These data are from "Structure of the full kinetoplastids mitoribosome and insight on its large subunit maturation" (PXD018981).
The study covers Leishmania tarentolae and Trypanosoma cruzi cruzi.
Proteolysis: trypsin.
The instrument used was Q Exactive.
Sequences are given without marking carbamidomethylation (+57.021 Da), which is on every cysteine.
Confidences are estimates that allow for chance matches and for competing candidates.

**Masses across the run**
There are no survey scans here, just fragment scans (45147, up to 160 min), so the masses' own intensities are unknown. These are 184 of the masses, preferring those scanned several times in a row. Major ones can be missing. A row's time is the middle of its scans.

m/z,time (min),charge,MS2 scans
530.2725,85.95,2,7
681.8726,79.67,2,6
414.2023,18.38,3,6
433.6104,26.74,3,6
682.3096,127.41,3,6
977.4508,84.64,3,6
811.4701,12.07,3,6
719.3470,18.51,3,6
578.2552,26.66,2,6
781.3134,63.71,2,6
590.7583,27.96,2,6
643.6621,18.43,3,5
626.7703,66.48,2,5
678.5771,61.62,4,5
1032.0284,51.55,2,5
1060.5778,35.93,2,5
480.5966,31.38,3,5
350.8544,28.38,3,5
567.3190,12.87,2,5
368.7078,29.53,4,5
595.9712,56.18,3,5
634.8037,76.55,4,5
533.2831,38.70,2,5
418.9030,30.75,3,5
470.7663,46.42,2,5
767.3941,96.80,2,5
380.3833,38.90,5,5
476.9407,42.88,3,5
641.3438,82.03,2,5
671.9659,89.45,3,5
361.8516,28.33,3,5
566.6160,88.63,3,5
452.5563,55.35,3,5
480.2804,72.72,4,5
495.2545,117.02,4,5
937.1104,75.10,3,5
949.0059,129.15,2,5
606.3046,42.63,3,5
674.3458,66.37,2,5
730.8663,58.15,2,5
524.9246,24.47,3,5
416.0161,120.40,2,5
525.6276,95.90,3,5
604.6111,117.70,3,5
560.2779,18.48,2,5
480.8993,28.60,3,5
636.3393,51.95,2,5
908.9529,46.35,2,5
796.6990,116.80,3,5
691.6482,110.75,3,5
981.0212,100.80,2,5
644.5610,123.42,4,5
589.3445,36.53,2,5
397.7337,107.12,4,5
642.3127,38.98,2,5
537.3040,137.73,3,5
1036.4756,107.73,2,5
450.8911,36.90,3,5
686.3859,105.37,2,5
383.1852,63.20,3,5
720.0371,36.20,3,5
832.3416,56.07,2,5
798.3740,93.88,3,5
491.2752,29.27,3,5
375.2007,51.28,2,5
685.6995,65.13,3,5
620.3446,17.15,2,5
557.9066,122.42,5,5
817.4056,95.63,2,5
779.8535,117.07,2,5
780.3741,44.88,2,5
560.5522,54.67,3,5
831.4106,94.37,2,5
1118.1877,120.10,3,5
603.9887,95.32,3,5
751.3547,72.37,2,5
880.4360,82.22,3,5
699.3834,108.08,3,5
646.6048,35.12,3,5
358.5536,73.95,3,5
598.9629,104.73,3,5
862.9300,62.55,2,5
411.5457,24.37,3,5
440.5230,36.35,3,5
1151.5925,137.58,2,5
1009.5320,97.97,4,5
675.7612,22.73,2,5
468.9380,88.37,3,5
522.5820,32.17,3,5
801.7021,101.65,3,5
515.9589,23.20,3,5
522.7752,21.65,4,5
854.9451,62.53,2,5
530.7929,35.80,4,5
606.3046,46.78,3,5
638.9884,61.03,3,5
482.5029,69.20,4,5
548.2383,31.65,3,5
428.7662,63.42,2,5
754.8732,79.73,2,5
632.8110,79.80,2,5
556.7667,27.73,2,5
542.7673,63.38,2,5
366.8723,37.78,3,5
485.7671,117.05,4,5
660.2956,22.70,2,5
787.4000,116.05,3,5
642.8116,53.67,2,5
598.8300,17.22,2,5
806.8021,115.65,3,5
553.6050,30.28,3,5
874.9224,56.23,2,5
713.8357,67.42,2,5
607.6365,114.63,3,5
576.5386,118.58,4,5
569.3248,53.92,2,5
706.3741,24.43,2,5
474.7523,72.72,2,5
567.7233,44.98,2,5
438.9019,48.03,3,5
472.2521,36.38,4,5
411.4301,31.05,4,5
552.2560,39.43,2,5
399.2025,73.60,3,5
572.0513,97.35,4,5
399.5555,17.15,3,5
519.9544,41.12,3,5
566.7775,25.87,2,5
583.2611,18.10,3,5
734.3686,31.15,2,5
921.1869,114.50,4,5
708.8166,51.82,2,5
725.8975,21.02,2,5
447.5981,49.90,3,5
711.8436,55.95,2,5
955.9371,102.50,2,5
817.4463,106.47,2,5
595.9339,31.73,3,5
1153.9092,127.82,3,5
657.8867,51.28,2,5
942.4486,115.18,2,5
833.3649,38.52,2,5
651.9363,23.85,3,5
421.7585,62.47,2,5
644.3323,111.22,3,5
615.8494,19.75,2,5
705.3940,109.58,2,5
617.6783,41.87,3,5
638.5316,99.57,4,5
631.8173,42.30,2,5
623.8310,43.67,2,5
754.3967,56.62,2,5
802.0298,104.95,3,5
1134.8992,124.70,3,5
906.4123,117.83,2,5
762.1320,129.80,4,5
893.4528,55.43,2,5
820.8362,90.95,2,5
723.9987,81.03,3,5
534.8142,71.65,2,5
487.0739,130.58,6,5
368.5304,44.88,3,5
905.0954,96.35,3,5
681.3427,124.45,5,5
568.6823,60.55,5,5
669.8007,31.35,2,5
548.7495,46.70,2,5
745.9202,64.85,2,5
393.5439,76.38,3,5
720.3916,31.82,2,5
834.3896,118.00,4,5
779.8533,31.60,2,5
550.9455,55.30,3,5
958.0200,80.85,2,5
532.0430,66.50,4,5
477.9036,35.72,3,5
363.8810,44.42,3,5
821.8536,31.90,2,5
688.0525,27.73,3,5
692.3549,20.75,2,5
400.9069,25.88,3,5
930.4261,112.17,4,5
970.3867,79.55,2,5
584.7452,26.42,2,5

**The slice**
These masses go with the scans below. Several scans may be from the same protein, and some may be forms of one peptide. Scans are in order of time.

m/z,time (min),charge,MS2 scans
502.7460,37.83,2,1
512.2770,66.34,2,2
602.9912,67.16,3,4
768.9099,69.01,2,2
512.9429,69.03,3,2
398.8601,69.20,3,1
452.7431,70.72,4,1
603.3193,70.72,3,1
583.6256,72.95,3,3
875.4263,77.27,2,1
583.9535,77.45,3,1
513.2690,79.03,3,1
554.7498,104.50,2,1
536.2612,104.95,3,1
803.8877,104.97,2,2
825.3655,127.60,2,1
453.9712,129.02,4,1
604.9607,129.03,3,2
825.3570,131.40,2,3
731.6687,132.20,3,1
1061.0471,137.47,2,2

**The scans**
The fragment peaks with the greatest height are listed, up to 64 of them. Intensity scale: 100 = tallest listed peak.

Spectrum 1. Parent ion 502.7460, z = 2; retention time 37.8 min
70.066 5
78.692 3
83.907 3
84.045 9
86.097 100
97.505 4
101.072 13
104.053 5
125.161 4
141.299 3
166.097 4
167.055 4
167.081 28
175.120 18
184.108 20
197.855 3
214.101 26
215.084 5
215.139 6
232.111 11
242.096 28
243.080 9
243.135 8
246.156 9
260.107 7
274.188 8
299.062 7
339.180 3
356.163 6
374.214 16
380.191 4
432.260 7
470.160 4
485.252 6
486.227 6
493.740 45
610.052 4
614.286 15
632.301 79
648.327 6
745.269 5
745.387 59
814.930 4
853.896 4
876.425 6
Peaks accounted for: {"imm(E-H2O)": 84.05, "imm(L/I)": 86.10, "a(1)+": 101.07, "imm(M)": 104.05, "y(1)+": 175.12, "int. IE-CO": 215.14, "a(2)+": 232.11, "b(2)-H2O+": 242.10, "b(2)-NH3+": 243.08, "int. IE": 243.14, "y(2)+": 246.16, "b(2)+": 260.11, "b(3)-NH3+": 356.16, "y(3)+": 374.21, "y(4)-H2O+": 485.25, "y(4)-NH3+": 486.23, "p-H2O++": 493.74, "y(5)-H2O+": 614.29, "y(5)+": 632.30, "y(6)+": 745.39, "y(7)+": 876.43}
Interpretation: QMIEEQAR, 99%
Protein: Putative mitochondrial RNA binding complex 1 subunit (C3747_80g26, A0A2V2WL23, Trypanosoma cruzi)

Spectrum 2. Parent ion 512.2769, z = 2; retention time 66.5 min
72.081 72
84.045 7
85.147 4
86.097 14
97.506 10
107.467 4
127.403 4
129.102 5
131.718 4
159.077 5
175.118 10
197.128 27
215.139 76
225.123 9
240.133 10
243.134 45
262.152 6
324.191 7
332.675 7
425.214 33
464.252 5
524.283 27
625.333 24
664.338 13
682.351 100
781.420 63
Peaks accounted for: {"imm(V)": 72.08, "imm(E-H2O)": 84.05, "imm(L/I)": 86.10, "int. GT": 159.08, "y(1)+": 175.12, "a(2)+": 215.14, "b(2)-H2O+": 225.12, "b(2)+": 243.13, "y(2)+": 262.15, "b(3)-H2O+": 324.19, "y(6)-H2O++": 332.68, "y(3)+": 425.21, "y(4)+": 524.28, "y(5)+": 625.33, "y(6)-H2O+": 664.34, "y(6)+": 682.35, "y(7)+": 781.42}
Interpretation: ELVGTVYSR, 99%
Protein: Putative mitochondrial RNA binding complex 1 subunit (C3747_80g26, A0A2V2WL23, Trypanosoma cruzi)

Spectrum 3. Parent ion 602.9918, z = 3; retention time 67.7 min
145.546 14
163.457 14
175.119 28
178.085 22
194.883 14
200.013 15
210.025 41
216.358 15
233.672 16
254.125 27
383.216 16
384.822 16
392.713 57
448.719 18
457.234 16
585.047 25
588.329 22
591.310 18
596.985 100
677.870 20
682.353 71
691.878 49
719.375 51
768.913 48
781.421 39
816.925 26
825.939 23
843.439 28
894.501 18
Relative to scan 2, this peptide measures about 783.41 Da heavier. The peaks in common include scan 2's y(1)+, y(6)+ and y(7)+.
Peaks accounted for: {"y(1)+": 175.12, "b(2)-NH3+": 254.13, "b(7)++": 392.71, "b(8)-NH3++": 448.72, "b(8)++": 457.23, "p-H2O+++": 596.99, "y(6)+": 682.35, "b(13)++": 691.88, "y(13)++": 719.38, "y(14)++": 768.91, "y(7)+": 781.42, "b(15)++": 816.93, "y(8)+": 894.50}
Interpretation: NRVNSGRELVGTVYSR, 99%
Protein: Putative mitochondrial RNA binding complex 1 subunit (C3747_80g26, A0A2V2WL23, Trypanosoma cruzi)

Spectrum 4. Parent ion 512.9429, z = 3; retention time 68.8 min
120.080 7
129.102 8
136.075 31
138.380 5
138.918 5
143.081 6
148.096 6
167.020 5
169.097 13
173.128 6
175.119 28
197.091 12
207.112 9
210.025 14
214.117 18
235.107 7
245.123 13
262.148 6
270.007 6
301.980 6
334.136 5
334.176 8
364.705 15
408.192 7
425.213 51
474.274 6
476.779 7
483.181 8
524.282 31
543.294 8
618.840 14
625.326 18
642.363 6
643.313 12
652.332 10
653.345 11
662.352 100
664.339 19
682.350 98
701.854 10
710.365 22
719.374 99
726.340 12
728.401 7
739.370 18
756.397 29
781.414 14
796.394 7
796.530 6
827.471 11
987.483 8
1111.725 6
Compared with scan 3, the neutral mass is about 270.15 Da lighter. Recurring here: scan 3's y(1)+, y(6)+, y(7)+ and y(13)++.
Peaks accounted for: {"imm(Y)": 136.08, "y(1)+": 175.12, "b(2)-NH3+": 197.09, "b(2)+": 214.12, "y(2)-NH3+": 245.12, "y(2)+": 262.15, "y(3)+": 425.21, "y(4)+": 524.28, "y(11)++": 618.84, "y(5)+": 625.33, "b(6)+": 643.31, "y(12)-H2O++": 653.35, "y(12)++": 662.35, "y(6)-H2O+": 664.34, "y(6)+": 682.35, "y(13)-H2O++": 710.37, "y(13)++": 719.37, "a(7)+": 728.40, "b(7)-NH3+": 739.37, "b(7)+": 756.40, "y(7)+": 781.41}
Interpretation: VNSGRELVGTVYSR, 99%
Protein: Putative mitochondrial RNA binding complex 1 subunit (C3747_80g26, A0A2V2WL23, Trypanosoma cruzi)

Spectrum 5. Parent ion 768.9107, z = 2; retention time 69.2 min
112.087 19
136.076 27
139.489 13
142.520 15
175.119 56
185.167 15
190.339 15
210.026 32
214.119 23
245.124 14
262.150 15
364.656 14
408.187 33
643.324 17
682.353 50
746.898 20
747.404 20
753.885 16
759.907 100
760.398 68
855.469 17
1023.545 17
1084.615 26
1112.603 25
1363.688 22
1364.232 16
The same neutral mass as scan 4, at another charge and at about the same time. Shared peaks include scan 4's b(2)+, b(6)+, y(1)+, y(2)+ and y(6)+.
Peaks accounted for: {"imm(R-NH3)": 112.09, "imm(Y)": 136.08, "y(1)+": 175.12, "b(2)+": 214.12, "y(2)-NH3+": 245.12, "y(2)+": 262.15, "y(3)-NH3+": 408.19, "b(6)+": 643.32, "y(6)+": 682.35, "p-H2O++": 759.91, "p-NH3++": 760.40, "b(8)+": 855.47, "y(9)+": 1023.55, "a(11)+": 1084.62, "b(11)+": 1112.60}
Interpretation: VNSGRELVGTVYSR, 99%
Protein: Putative mitochondrial RNA binding complex 1 subunit (C3747_80g26, A0A2V2WL23, Trypanosoma cruzi)

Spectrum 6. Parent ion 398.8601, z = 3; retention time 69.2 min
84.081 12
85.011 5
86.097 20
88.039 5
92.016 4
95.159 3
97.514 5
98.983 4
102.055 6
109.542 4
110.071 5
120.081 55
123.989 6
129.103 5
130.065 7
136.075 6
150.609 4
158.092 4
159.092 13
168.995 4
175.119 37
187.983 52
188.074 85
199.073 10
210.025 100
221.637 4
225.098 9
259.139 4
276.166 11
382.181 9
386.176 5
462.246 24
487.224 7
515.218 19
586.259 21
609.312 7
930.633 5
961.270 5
Peaks accounted for: {"imm(D)": 88.04, "imm(E)": 102.06, "imm(F)": 120.08, "y(1)-NH3+": 158.09, "imm(W)": 159.09, "y(1)+": 175.12, "y(2)-NH3+": 259.14, "y(2)+": 276.17, "b(3)+": 386.18, "y(3)+": 462.25, "a(4)+": 487.22, "b(4)+": 515.22, "b(5)+": 586.26, "y(4)+": 609.31}
Interpretation: NRDEAFWTR, 99%
Protein: Putative mitochondrial RNA binding complex 1 subunit (C3747_80g26, A0A2V2WL23, Trypanosoma cruzi)

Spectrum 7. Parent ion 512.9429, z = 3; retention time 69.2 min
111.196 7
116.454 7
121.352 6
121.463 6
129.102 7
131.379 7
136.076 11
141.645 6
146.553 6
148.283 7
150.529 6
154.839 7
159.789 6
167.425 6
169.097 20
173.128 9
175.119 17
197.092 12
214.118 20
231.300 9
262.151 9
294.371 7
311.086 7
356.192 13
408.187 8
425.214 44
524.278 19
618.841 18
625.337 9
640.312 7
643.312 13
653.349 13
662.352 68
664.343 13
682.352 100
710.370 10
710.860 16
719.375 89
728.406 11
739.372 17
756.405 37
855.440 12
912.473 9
Same precursor as scan 4 and at about the same time. The peaks in common include scan 4's y(2)+, y(3)+, y(4)+, y(5)+, y(6)+, y(11)++, y(12)++ and y(13)++.
Peaks accounted for: {"imm(Y)": 136.08, "y(1)+": 175.12, "b(2)-NH3+": 197.09, "b(2)+": 214.12, "y(2)+": 262.15, "y(3)-NH3+": 408.19, "y(3)+": 425.21, "y(4)+": 524.28, "y(11)++": 618.84, "y(5)+": 625.34, "b(6)+": 643.31, "y(12)-H2O++": 653.35, "y(12)++": 662.35, "y(6)-H2O+": 664.34, "y(6)+": 682.35, "y(13)-H2O++": 710.37, "y(13)-NH3++": 710.86, "y(13)++": 719.38, "a(7)+": 728.41, "b(7)-NH3+": 739.37, "b(7)+": 756.41, "b(9)+": 912.47}
Interpretation: VNSGRELVGTVYSR, 99%
Protein: Putative mitochondrial RNA binding complex 1 subunit (C3747_80g26, A0A2V2WL23, Trypanosoma cruzi)

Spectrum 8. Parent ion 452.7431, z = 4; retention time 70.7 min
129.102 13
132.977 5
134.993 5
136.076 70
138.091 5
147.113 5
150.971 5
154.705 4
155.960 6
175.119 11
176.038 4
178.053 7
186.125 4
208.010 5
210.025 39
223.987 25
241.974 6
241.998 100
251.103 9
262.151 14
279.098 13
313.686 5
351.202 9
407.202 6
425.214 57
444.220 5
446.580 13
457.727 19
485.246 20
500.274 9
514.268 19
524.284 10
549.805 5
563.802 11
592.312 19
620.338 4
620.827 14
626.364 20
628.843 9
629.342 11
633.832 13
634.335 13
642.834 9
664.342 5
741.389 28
Compared with scan 4, the neutral mass is about 271.14 Da heavier. Recurring here: scan 4's y(1)+, y(2)+, y(3)+ and y(4)+. Moved by the same mass: that scan's b(2)+ to 485.25 (b(4)+ here).
Peaks accounted for: {"imm(Y)": 136.08, "y(1)+": 175.12, "int. YS": 251.10, "y(2)+": 262.15, "y(3)-H2O+": 407.20, "y(3)+": 425.21, "b(8)++": 457.73, "b(4)+": 485.25, "b(9)++": 514.27, "y(4)+": 524.28, "b(10)++": 563.80, "b(11)++": 592.31, "b(12)-H2O++": 633.83, "b(12)-H2O++ M+1": 634.34, "b(12)++": 642.83, "y(6)-H2O+": 664.34}
Interpretation: N[Deamidated]RVNSGRELVGTVYSR, 55%; else NRVN[Deamidated]SGRELVGTVYSR, 45%
The peaks do not settle the modification site.
Protein: Putative mitochondrial RNA binding complex 1 subunit (C3747_80g26, A0A2V2WL23, Trypanosoma cruzi)

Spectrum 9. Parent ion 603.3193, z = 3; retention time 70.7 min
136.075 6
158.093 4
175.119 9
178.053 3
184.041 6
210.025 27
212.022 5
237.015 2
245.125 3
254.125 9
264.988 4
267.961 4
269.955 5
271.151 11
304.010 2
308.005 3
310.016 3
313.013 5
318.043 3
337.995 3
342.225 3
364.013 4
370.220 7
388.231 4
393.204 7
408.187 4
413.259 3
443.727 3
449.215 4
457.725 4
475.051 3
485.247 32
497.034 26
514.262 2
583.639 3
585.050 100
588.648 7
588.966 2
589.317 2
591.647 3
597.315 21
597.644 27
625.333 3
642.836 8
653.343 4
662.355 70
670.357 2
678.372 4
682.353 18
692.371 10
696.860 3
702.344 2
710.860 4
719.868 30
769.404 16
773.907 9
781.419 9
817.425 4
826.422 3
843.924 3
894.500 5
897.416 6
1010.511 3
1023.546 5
Against scan 3, this peptide measures about 0.98 Da heavier. Recurring here: that scan's y(1)+, y(6)+, y(7)+ and y(8)+. Shifted by that mass, divided by the ion's charge: that scan's b(7)++ to 393.20, b(8)++ to 457.73, b(13)++ to 692.37, b(15)++ to 817.43, y(13)++ to 719.87.
Peaks accounted for: {"imm(Y)": 136.08, "y(1)-NH3+": 158.09, "y(1)+": 175.12, "y(2)-NH3+": 245.13, "b(2)-NH3+": 254.13, "b(2)+": 271.15, "a(3)+": 342.23, "b(3)+": 370.22, "b(7)++": 393.20, "y(3)-NH3+": 408.19, "b(8)-NH3++": 449.22, "b(8)++": 457.73, "b(4)+": 485.25, "b(9)++": 514.26, "p-H2O+++": 597.32, "p-NH3+++": 597.64, "y(5)+": 625.33, "b(12)++": 642.84, "y(12)-H2O++": 653.34, "y(12)++": 662.36, "y(6)+": 682.35, "b(13)++": 692.37, "y(13)-H2O++": 710.86, "y(13)++": 719.87, "y(14)++": 769.40, "b(14)++": 773.91, "y(7)+": 781.42, "b(15)++": 817.43, "y(8)+": 894.50, "b(8)-NH3+": 897.42, "b(9)-NH3+": 1010.51, "y(9)+": 1023.55}
Interpretation: NRVN[Deamidated]SGRELVGTVYSR, 99%
Protein: Putative mitochondrial RNA binding complex 1 subunit (C3747_80g26, A0A2V2WL23, Trypanosoma cruzi)

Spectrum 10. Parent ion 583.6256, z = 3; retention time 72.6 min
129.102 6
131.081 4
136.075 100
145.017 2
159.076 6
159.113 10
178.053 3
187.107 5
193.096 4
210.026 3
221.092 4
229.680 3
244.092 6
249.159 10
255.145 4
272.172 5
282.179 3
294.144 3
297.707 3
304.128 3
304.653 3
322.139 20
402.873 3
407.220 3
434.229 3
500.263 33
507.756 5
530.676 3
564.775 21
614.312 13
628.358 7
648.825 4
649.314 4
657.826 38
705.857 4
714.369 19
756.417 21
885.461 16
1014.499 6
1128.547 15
Peaks accounted for: {"a(2)+": 131.08, "imm(Y)": 136.08, "b(2)+": 159.08, "int. SV-CO": 159.11, "int. SV": 187.11, "int. GY-CO": 193.10, "int. GY": 221.09, "int. NE": 244.09, "y(2)-NH3+": 255.15, "y(2)+": 272.17, "a(3)+": 294.14, "b(3)-H2O+": 304.13, "b(3)+": 322.14, "y(8)-H2O++": 434.23, "y(4)+": 500.26, "y(9)++": 507.76, "y(10)++": 564.78, "y(11)++": 614.31, "y(5)+": 628.36, "y(12)-H2O++": 648.83, "y(12)-NH3++": 649.31, "y(12)++": 657.83, "y(13)-NH3++": 705.86, "y(13)++": 714.37, "y(7)+": 756.42, "y(8)+": 885.46, "y(9)+": 1014.50, "y(10)+": 1128.55}
Interpretation: TGYLSVNEEGAKPMPR, 99%
Protein: Putative mitochondrial RNA binding complex 1 subunit (C3747_80g26, A0A2V2WL23, Trypanosoma cruzi)

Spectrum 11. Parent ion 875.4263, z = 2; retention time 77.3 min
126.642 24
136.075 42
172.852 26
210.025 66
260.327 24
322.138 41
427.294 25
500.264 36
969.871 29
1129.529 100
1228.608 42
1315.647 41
Against scan 10, the neutral mass is about 0.98 Da heavier. The peaks in common include that scan's b(3)+ and y(4)+. Moved by the same mass: scan 10's y(10)+ to 1129.53.
Peaks accounted for: {"imm(Y)": 136.08, "b(3)+": 322.14, "y(4)+": 500.26, "y(10)+": 1129.53, "y(11)+": 1228.61, "y(12)+": 1315.65}
Interpretation: TGYLSVN[Deamidated]EEGAKPMPR, 75%
Protein: Putative mitochondrial RNA binding complex 1 subunit (C3747_80g26, A0A2V2WL23, Trypanosoma cruzi), if the peptide is right

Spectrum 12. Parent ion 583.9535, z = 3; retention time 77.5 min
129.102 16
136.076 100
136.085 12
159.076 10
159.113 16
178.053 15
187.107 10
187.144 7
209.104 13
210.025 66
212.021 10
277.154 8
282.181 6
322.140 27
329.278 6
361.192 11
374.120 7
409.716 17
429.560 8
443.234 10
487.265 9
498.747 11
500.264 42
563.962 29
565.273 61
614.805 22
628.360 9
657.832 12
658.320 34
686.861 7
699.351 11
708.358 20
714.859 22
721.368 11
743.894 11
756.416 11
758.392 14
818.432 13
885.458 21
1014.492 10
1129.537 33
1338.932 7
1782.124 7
Compared with scan 10, this peptide measures about 0.98 Da heavier. Shared peaks include scan 10's b(2)+, b(3)+, y(4)+, y(5)+, y(7)+, y(8)+ and y(9)+. Shifted by that mass, divided by the ion's charge: that scan's y(10)+ to 1129.54, y(10)++ to 565.27, y(11)++ to 614.81, y(12)++ to 658.32, y(13)++ to 714.86.
Peaks accounted for: {"imm(Y)": 136.08, "b(2)+": 159.08, "int. SV-CO": 159.11, "int. SV": 187.11, "int. YL": 277.15, "b(3)+": 322.14, "int. N[Deamidated]EE": 374.12, "y(8)++": 443.23, "y(9)-H2O++": 498.75, "y(4)+": 500.26, "y(10)++": 565.27, "y(11)++": 614.81, "y(5)+": 628.36, "y(12)++": 658.32, "y(13)++": 714.86, "y(7)+": 756.42, "y(8)+": 885.46, "y(9)+": 1014.49, "y(10)+": 1129.54}
Interpretation: TGYLSVN[Deamidated]EEGAKPMPR, 99%
Protein: Putative mitochondrial RNA binding complex 1 subunit (C3747_80g26, A0A2V2WL23, Trypanosoma cruzi)

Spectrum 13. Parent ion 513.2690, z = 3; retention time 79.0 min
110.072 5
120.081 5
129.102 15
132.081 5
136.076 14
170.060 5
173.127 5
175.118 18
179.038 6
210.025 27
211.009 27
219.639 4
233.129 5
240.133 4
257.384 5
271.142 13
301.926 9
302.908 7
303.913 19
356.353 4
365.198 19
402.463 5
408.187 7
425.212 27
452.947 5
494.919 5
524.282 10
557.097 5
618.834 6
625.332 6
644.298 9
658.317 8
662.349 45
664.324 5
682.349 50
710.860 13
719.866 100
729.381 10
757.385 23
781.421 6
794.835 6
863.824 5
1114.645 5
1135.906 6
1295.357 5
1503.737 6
Compared with scan 4, this peptide measures about 0.98 Da heavier. Shared peaks include scan 4's y(1)+, y(3)+, y(4)+, y(5)+, y(6)+, y(7)+, y(11)++ and y(12)++. Shifted by that mass, divided by the ion's charge: scan 4's b(6)+ to 644.30, b(7)+ to 757.39, y(13)++ to 719.87.
Peaks accounted for: {"imm(Y)": 136.08, "y(1)+": 175.12, "y(3)-NH3+": 408.19, "y(3)+": 425.21, "y(4)+": 524.28, "y(11)++": 618.83, "y(5)+": 625.33, "b(6)+": 644.30, "y(12)++": 662.35, "y(6)+": 682.35, "y(13)-H2O++": 710.86, "y(13)++": 719.87, "b(7)+": 757.39, "y(7)+": 781.42}
Interpretation: VN[Deamidated]SGRELVGTVYSR, 99%
Protein: Putative mitochondrial RNA binding complex 1 subunit (C3747_80g26, A0A2V2WL23, Trypanosoma cruzi)

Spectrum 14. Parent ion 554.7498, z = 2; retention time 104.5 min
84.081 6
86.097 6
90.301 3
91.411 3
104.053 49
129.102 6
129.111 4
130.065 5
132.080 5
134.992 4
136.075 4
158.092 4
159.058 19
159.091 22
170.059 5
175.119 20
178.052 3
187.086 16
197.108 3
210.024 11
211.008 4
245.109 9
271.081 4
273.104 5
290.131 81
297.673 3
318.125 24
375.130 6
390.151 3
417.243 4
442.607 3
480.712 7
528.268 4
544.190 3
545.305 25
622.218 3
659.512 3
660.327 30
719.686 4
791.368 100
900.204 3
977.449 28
Peaks accounted for: {"imm(L/I)": 86.10, "imm(M)": 104.05, "y(1)-NH3+": 158.09, "imm(W)": 159.09, "y(1)+": 175.12, "a(2)+": 290.13, "b(2)+": 318.13, "int. MDQ": 375.13, "y(3)+": 417.24, "y(7)-NH3++": 480.71, "y(4)-NH3+": 528.27, "y(4)+": 545.31, "y(5)+": 660.33, "y(6)+": 791.37, "y(7)+": 977.45}
Interpretation: MWMDQLER, 99%
Protein: Putative mitochondrial RNA binding complex 1 subunit (C3747_80g26, A0A2V2WL23, Trypanosoma cruzi)

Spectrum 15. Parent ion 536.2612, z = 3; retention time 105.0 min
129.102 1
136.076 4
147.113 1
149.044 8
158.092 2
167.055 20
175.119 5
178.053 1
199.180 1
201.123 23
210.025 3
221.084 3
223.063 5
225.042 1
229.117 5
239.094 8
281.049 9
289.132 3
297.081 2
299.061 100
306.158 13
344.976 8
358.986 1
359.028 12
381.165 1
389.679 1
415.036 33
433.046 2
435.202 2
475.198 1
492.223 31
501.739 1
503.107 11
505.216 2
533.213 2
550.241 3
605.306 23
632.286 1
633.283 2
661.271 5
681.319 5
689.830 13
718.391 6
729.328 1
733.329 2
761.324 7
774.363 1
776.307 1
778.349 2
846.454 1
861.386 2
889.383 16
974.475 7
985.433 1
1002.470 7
Peaks accounted for: {"y(1)-NH3+": 158.09, "y(1)+": 175.12, "a(2)+": 201.12, "b(2)+": 229.12, "y(2)-NH3+": 289.13, "y(2)+": 306.16, "b(6)++": 381.17, "y(3)+": 435.20, "y(4)-NH3+": 475.20, "y(4)+": 492.22, "b(8)++": 501.74, "int. SRCE": 533.21, "y(5)+": 605.31, "b(5)+": 632.29, "y(11)-NH3++": 681.32, "y(11)++": 689.83, "y(6)+": 718.39, "a(6)+": 733.33, "b(6)+": 761.32, "y(7)+": 846.45, "a(7)+": 861.39, "b(7)+": 889.38, "a(8)+": 974.48, "b(8)-NH3+": 985.43, "b(8)+": 1002.47}
Interpretation: DLSRCEQLLGEMR, 99%
Protein: Putative mitochondrial RNA binding complex 1 subunit (C3747_80g26, A0A2V2WL23, Trypanosoma cruzi)

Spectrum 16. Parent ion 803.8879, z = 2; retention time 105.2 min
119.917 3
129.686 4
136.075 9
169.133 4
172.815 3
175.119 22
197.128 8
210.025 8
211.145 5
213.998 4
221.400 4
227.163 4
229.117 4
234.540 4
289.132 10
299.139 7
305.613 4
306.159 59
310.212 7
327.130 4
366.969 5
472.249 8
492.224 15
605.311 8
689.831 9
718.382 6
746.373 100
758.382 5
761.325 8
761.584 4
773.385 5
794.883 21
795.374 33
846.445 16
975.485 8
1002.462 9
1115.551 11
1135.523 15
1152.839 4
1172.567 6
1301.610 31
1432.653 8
Same neutral mass as scan 15, at another charge and at about the same time. The peaks in common include scan 15's b(8)+, y(1)+, y(2)+, y(4)+, y(5)+, y(6)+, y(7)+ and y(11)++.
Peaks accounted for: {"y(1)+": 175.12, "b(2)+": 229.12, "y(2)-NH3+": 289.13, "y(2)+": 306.16, "b(4)+": 472.25, "y(4)+": 492.22, "y(5)+": 605.31, "y(11)++": 689.83, "y(6)+": 718.38, "y(12)++": 746.37, "b(6)+": 761.33, "p-H2O++": 794.88, "p-NH3++": 795.37, "y(7)+": 846.45, "y(8)+": 975.49, "b(8)+": 1002.46, "b(9)+": 1115.55, "y(9)+": 1135.52, "b(10)+": 1172.57, "b(11)+": 1301.61, "b(12)+": 1432.65}
Interpretation: DLSRCEQLLGEMR, 99%
Protein: Putative mitochondrial RNA binding complex 1 subunit (C3747_80g26, A0A2V2WL23, Trypanosoma cruzi)

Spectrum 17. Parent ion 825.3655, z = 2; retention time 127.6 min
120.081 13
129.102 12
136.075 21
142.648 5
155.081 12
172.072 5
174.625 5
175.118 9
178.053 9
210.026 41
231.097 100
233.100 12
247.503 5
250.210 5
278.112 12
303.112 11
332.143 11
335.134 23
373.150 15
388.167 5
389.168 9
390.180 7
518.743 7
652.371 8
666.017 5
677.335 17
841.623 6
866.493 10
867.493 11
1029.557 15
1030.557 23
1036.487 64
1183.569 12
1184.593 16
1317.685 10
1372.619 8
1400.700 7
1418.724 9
Peaks accounted for: {"imm(F)": 120.08, "imm(Y)": 136.08, "y(1)+": 175.12, "b(2)+": 278.11, "int. NGM": 303.11, "b(3)+": 335.13, "y(7)-NH3++": 388.17, "y(9)++": 518.74, "y(6)+": 677.34, "y(9)+": 1036.49}
Interpretation: YNGMFPFDYNGPAR as its M+1 isotope, 90%
Protein: Putative mitochondrial RNA binding complex 1 subunit (C3747_80g26, A0A2V2WL23, Trypanosoma cruzi)

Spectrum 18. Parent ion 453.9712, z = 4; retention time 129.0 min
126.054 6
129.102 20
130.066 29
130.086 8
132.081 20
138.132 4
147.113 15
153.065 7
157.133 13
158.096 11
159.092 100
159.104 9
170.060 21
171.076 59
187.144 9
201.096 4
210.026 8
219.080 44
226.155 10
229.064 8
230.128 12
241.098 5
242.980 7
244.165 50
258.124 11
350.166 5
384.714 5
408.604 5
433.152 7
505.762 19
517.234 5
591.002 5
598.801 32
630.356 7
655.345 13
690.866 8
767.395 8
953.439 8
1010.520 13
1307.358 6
Peaks accounted for: {"y(1)-H2O+": 129.10, "y(1)-NH3+": 130.09, "y(1)+": 147.11, "imm(W)": 159.09, "a(2)+": 219.08, "y(2)-H2O+": 226.16, "b(2)-H2O+": 229.06, "int. WA-CO": 230.13, "y(2)+": 244.17, "int. WA": 258.12, "b(3)+": 433.15, "y(8)++": 505.76, "y(9)++": 598.80, "y(5)+": 630.36, "y(10)++": 655.35, "y(11)++": 690.87, "y(8)+": 1010.52}
Interpretation: DMWALWGWHRTEPK, 99%
Protein: Putative mitochondrial RNA binding complex 1 subunit (C3747_80g26, A0A2V2WL23, Trypanosoma cruzi)

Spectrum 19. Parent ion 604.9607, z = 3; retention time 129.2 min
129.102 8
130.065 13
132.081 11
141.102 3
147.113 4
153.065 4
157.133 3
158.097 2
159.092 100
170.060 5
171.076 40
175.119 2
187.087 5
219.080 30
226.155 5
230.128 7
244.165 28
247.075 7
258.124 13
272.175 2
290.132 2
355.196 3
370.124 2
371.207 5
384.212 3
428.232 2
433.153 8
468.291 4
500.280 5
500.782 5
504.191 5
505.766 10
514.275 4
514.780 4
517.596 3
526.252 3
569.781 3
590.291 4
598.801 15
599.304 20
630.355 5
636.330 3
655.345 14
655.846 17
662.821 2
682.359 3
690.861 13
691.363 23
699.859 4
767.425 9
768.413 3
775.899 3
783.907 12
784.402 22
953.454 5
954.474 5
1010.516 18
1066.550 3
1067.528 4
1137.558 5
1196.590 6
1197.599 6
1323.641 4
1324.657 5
The same neutral mass as scan 18, at another charge and at about the same time. Shared peaks include scan 18's y(1)+, y(2)+, y(5)+, y(8)+, y(8)++, y(9)++, y(10)++ and y(11)++.
Peaks accounted for: {"y(1)-H2O+": 129.10, "y(1)+": 147.11, "imm(W)": 159.09, "a(2)+": 219.08, "y(2)-H2O+": 226.16, "int. WA-CO": 230.13, "y(2)+": 244.17, "b(2)+": 247.08, "int. WA": 258.12, "y(3)-H2O+": 355.20, "int. WAL": 371.21, "y(6)++": 384.21, "int. ALWG": 428.23, "b(3)+": 433.15, "b(4)+": 504.19, "y(8)++": 505.77, "y(9)-NH3++": 590.29, "y(9)++": 598.80, "y(9)++ M+1": 599.30, "y(5)+": 630.36, "y(10)++": 655.35, "y(10)++ M+1": 655.85, "y(11)++": 690.86, "y(12)++": 783.91, "y(12)++ M+1": 784.40, "y(8)+": 1010.52, "y(9)+": 1196.59, "y(9)+ M+1": 1197.60}
Interpretation: DMWALWGWHRTEPK, 99%
Protein: Putative mitochondrial RNA binding complex 1 subunit (C3747_80g26, A0A2V2WL23, Trypanosoma cruzi)

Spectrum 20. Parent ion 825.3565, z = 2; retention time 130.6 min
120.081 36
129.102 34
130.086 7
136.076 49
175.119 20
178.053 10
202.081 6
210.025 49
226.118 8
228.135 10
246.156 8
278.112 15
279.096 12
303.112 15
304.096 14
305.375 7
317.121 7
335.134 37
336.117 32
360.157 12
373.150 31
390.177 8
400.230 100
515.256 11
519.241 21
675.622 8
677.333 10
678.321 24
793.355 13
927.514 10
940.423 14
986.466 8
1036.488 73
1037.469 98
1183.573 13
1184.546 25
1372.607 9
Peaks accounted for: {"imm(F)": 120.08, "imm(Y)": 136.08, "y(1)+": 175.12, "int. GPA": 226.12, "y(2)+": 246.16, "b(2)+": 278.11, "int. DY": 279.10, "int. NGM": 303.11, "b(3)-H2O+": 317.12, "b(3)+": 335.13, "int. YN[Deamidated]G": 336.12, "int. PFD": 360.16, "y(4)+": 400.23, "y(5)+": 515.26, "y(9)++": 519.24, "y(6)+": 678.32, "y(7)+": 793.36, "y(8)+": 940.42, "y(9)+": 1037.47, "y(10)+": 1184.55, "y(12)+": 1372.61}
Interpretation: YNGMFPFDYN[Deamidated]GPAR, 99%
Protein: Putative mitochondrial RNA binding complex 1 subunit (C3747_80g26, A0A2V2WL23, Trypanosoma cruzi)

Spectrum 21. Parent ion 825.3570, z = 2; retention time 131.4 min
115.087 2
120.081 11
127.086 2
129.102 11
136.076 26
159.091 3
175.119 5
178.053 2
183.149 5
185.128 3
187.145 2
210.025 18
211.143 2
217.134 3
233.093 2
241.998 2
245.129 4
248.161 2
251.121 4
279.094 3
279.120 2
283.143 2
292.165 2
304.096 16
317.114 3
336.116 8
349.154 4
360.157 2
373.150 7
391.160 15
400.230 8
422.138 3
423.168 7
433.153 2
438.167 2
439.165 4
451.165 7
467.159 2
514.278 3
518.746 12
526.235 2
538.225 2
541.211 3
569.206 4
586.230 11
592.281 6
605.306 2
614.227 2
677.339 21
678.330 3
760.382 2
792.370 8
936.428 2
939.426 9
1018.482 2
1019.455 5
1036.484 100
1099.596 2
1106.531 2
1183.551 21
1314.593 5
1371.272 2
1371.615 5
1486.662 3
Peaks accounted for: {"imm(F)": 120.08, "imm(Y)": 136.08, "y(1)+": 175.12, "int. FP-CO": 217.13, "int. FP": 245.13, "b(2)+": 279.09, "int. N[Deamidated]GM": 304.10, "b(3)+": 336.12, "int. PFD": 360.16, "y(4)+": 400.23, "a(4)+": 439.17, "int. N[Deamidated]GMF": 451.17, "b(4)+": 467.16, "y(5)+": 514.28, "y(9)++": 518.75, "a(5)+": 586.23, "y(10)++": 592.28, "b(5)+": 614.23, "y(6)+": 677.34, "y(7)+": 792.37, "y(8)+": 939.43, "y(9)-H2O+": 1018.48, "y(9)-NH3+": 1019.46, "y(9)+": 1036.48, "y(10)+": 1183.55, "y(11)+": 1314.59, "y(12)+": 1371.62}
Interpretation: YN[Deamidated]GMFPFDYNGPAR, 98%
Protein: Putative mitochondrial RNA binding complex 1 subunit (C3747_80g26, A0A2V2WL23, Trypanosoma cruzi)

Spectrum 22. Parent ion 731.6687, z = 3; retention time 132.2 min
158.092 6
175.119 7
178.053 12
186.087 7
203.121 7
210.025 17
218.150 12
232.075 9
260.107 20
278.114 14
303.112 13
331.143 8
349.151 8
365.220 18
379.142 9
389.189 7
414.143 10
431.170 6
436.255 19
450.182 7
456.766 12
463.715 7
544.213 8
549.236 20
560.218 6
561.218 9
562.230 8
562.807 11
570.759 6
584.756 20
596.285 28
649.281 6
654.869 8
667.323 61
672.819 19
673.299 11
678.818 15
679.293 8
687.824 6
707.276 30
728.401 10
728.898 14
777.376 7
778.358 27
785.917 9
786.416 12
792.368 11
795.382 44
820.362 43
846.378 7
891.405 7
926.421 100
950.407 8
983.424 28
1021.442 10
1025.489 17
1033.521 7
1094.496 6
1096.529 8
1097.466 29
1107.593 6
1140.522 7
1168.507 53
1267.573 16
Peaks accounted for: {"int. NA-CO": 158.09, "int. NA": 186.09, "y(2)+": 218.15, "int. AC": 232.08, "int. MQ": 260.11, "int. YN": 278.11, "int. ACA": 303.11, "int. MQA": 331.14, "int. YNA": 349.15, "y(3)+": 365.22, "int. CAF": 379.14, "int. QACA": 431.17, "y(4)+": 436.26, "int. ACAF": 450.18, "y(8)++": 463.72, "b(5)+": 544.21, "b(9)++": 549.24, "b(10)++": 584.76, "y(5)+": 596.29, "y(6)+": 667.32, "b(6)+": 707.28, "y(7)-NH3+": 778.36, "a(7)+": 792.37, "y(7)+": 795.38, "b(7)+": 820.36, "y(8)+": 926.42, "b(8)+": 983.42, "y(9)+": 1025.49, "y(10)+": 1096.53, "b(9)+": 1097.47, "b(10)+": 1168.51, "b(11)+": 1267.57}
Interpretation: FGSDHYIYNAVMQACAFAK, 99%
Protein: Putative mitochondrial RNA binding complex 1 subunit (C3747_80g26, A0A2V2WL23, Trypanosoma cruzi)

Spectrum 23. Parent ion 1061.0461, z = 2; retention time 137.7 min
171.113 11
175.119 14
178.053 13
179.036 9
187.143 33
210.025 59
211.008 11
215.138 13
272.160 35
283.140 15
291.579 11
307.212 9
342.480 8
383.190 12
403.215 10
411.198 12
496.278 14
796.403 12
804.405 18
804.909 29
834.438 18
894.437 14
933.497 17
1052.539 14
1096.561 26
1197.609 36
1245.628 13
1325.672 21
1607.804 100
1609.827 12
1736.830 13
Peaks accounted for: {"int. IG": 171.11, "y(1)+": 175.12, "a(2)+": 187.14, "b(2)+": 215.14, "b(3)+": 272.16, "int. PNA": 283.14, "int. PNAQ": 411.20, "b(5)-H2O+": 496.28, "y(14)++": 804.41, "y(14)++ M+1": 804.91, "y(7)+": 834.44, "y(8)+": 933.50, "p-NH3++": 1052.54, "y(9)+": 1096.56, "y(10)+": 1197.61, "y(11)+": 1325.67, "y(14)+": 1607.80, "y(15)+": 1736.83}
Interpretation: TIGLEPNAQTYVNMMLAVR, 99%
Protein: Putative mitochondrial RNA binding complex 1 subunit (C3747_80g26, A0A2V2WL23, Trypanosoma cruzi)

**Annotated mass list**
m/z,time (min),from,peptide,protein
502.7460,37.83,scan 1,QMIEEQAR,Putative mitochondrial RNA binding complex 1 subunit (A0A2V2WL23)
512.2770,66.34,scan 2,ELVGTVYSR,Putative mitochondrial RNA binding complex 1 subunit (A0A2V2WL23)
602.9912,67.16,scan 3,NRVNSGRELVGTVYSR,Putative mitochondrial RNA binding complex 1 subunit (A0A2V2WL23)
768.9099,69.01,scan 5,VNSGRELVGTVYSR,Putative mitochondrial RNA binding complex 1 subunit (A0A2V2WL23)
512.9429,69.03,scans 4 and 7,VNSGRELVGTVYSR,Putative mitochondrial RNA binding complex 1 subunit (A0A2V2WL23)
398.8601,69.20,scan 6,NRDEAFWTR,Putative mitochondrial RNA binding complex 1 subunit (A0A2V2WL23)
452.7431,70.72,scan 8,N[Deamidated]RVNSGRELVGTVYSR (site uncertain),Putative mitochondrial RNA binding complex 1 subunit (A0A2V2WL23)
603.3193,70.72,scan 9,NRVN[Deamidated]SGRELVGTVYSR,Putative mitochondrial RNA binding complex 1 subunit (A0A2V2WL23)
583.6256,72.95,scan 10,TGYLSVNEEGAKPMPR,Putative mitochondrial RNA binding complex 1 subunit (A0A2V2WL23)
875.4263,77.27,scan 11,TGYLSVN[Deamidated]EEGAKPMPR (uncertain),"Putative mitochondrial RNA binding complex 1 subunit (A0A2V2WL23), if the peptide is right"
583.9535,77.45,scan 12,TGYLSVN[Deamidated]EEGAKPMPR,Putative mitochondrial RNA binding complex 1 subunit (A0A2V2WL23)
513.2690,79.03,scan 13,VN[Deamidated]SGRELVGTVYSR,Putative mitochondrial RNA binding complex 1 subunit (A0A2V2WL23)
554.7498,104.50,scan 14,MWMDQLER,Putative mitochondrial RNA binding complex 1 subunit (A0A2V2WL23)
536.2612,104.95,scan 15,DLSRCEQLLGEMR,Putative mitochondrial RNA binding complex 1 subunit (A0A2V2WL23)
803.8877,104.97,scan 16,DLSRCEQLLGEMR,Putative mitochondrial RNA binding complex 1 subunit (A0A2V2WL23)
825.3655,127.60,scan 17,YNGMFPFDYNGPAR as its M+1 isotope,Putative mitochondrial RNA binding complex 1 subunit (A0A2V2WL23)
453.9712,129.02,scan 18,DMWALWGWHRTEPK,Putative mitochondrial RNA binding complex 1 subunit (A0A2V2WL23)
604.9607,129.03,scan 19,DMWALWGWHRTEPK,Putative mitochondrial RNA binding complex 1 subunit (A0A2V2WL23)
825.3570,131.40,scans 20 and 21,YNGMFPFDYN[Deamidated]GPAR,Putative mitochondrial RNA binding complex 1 subunit (A0A2V2WL23)
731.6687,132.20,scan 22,FGSDHYIYNAVMQACAFAK,Putative mitochondrial RNA binding complex 1 subunit (A0A2V2WL23)
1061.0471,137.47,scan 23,TIGLEPNAQTYVNMMLAVR,Putative mitochondrial RNA binding complex 1 subunit (A0A2V2WL23)

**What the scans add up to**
- Scans 1, 2, 3, 4, 5, 6, 7, 8, 9, 10, 12, 13, 14, 15, 16, 17, 18, 19, 20, 21, 22 and 23: 12 peptides of Putative mitochondrial RNA binding complex 1 subunit (C3747_80g26, A0A2V2WL23, Trypanosoma cruzi). These scans cover residues 96-104, 140-190, 224-231, 239-268, 274-297 and 306-319 of its 342 residues. Scan 11 may belong here too.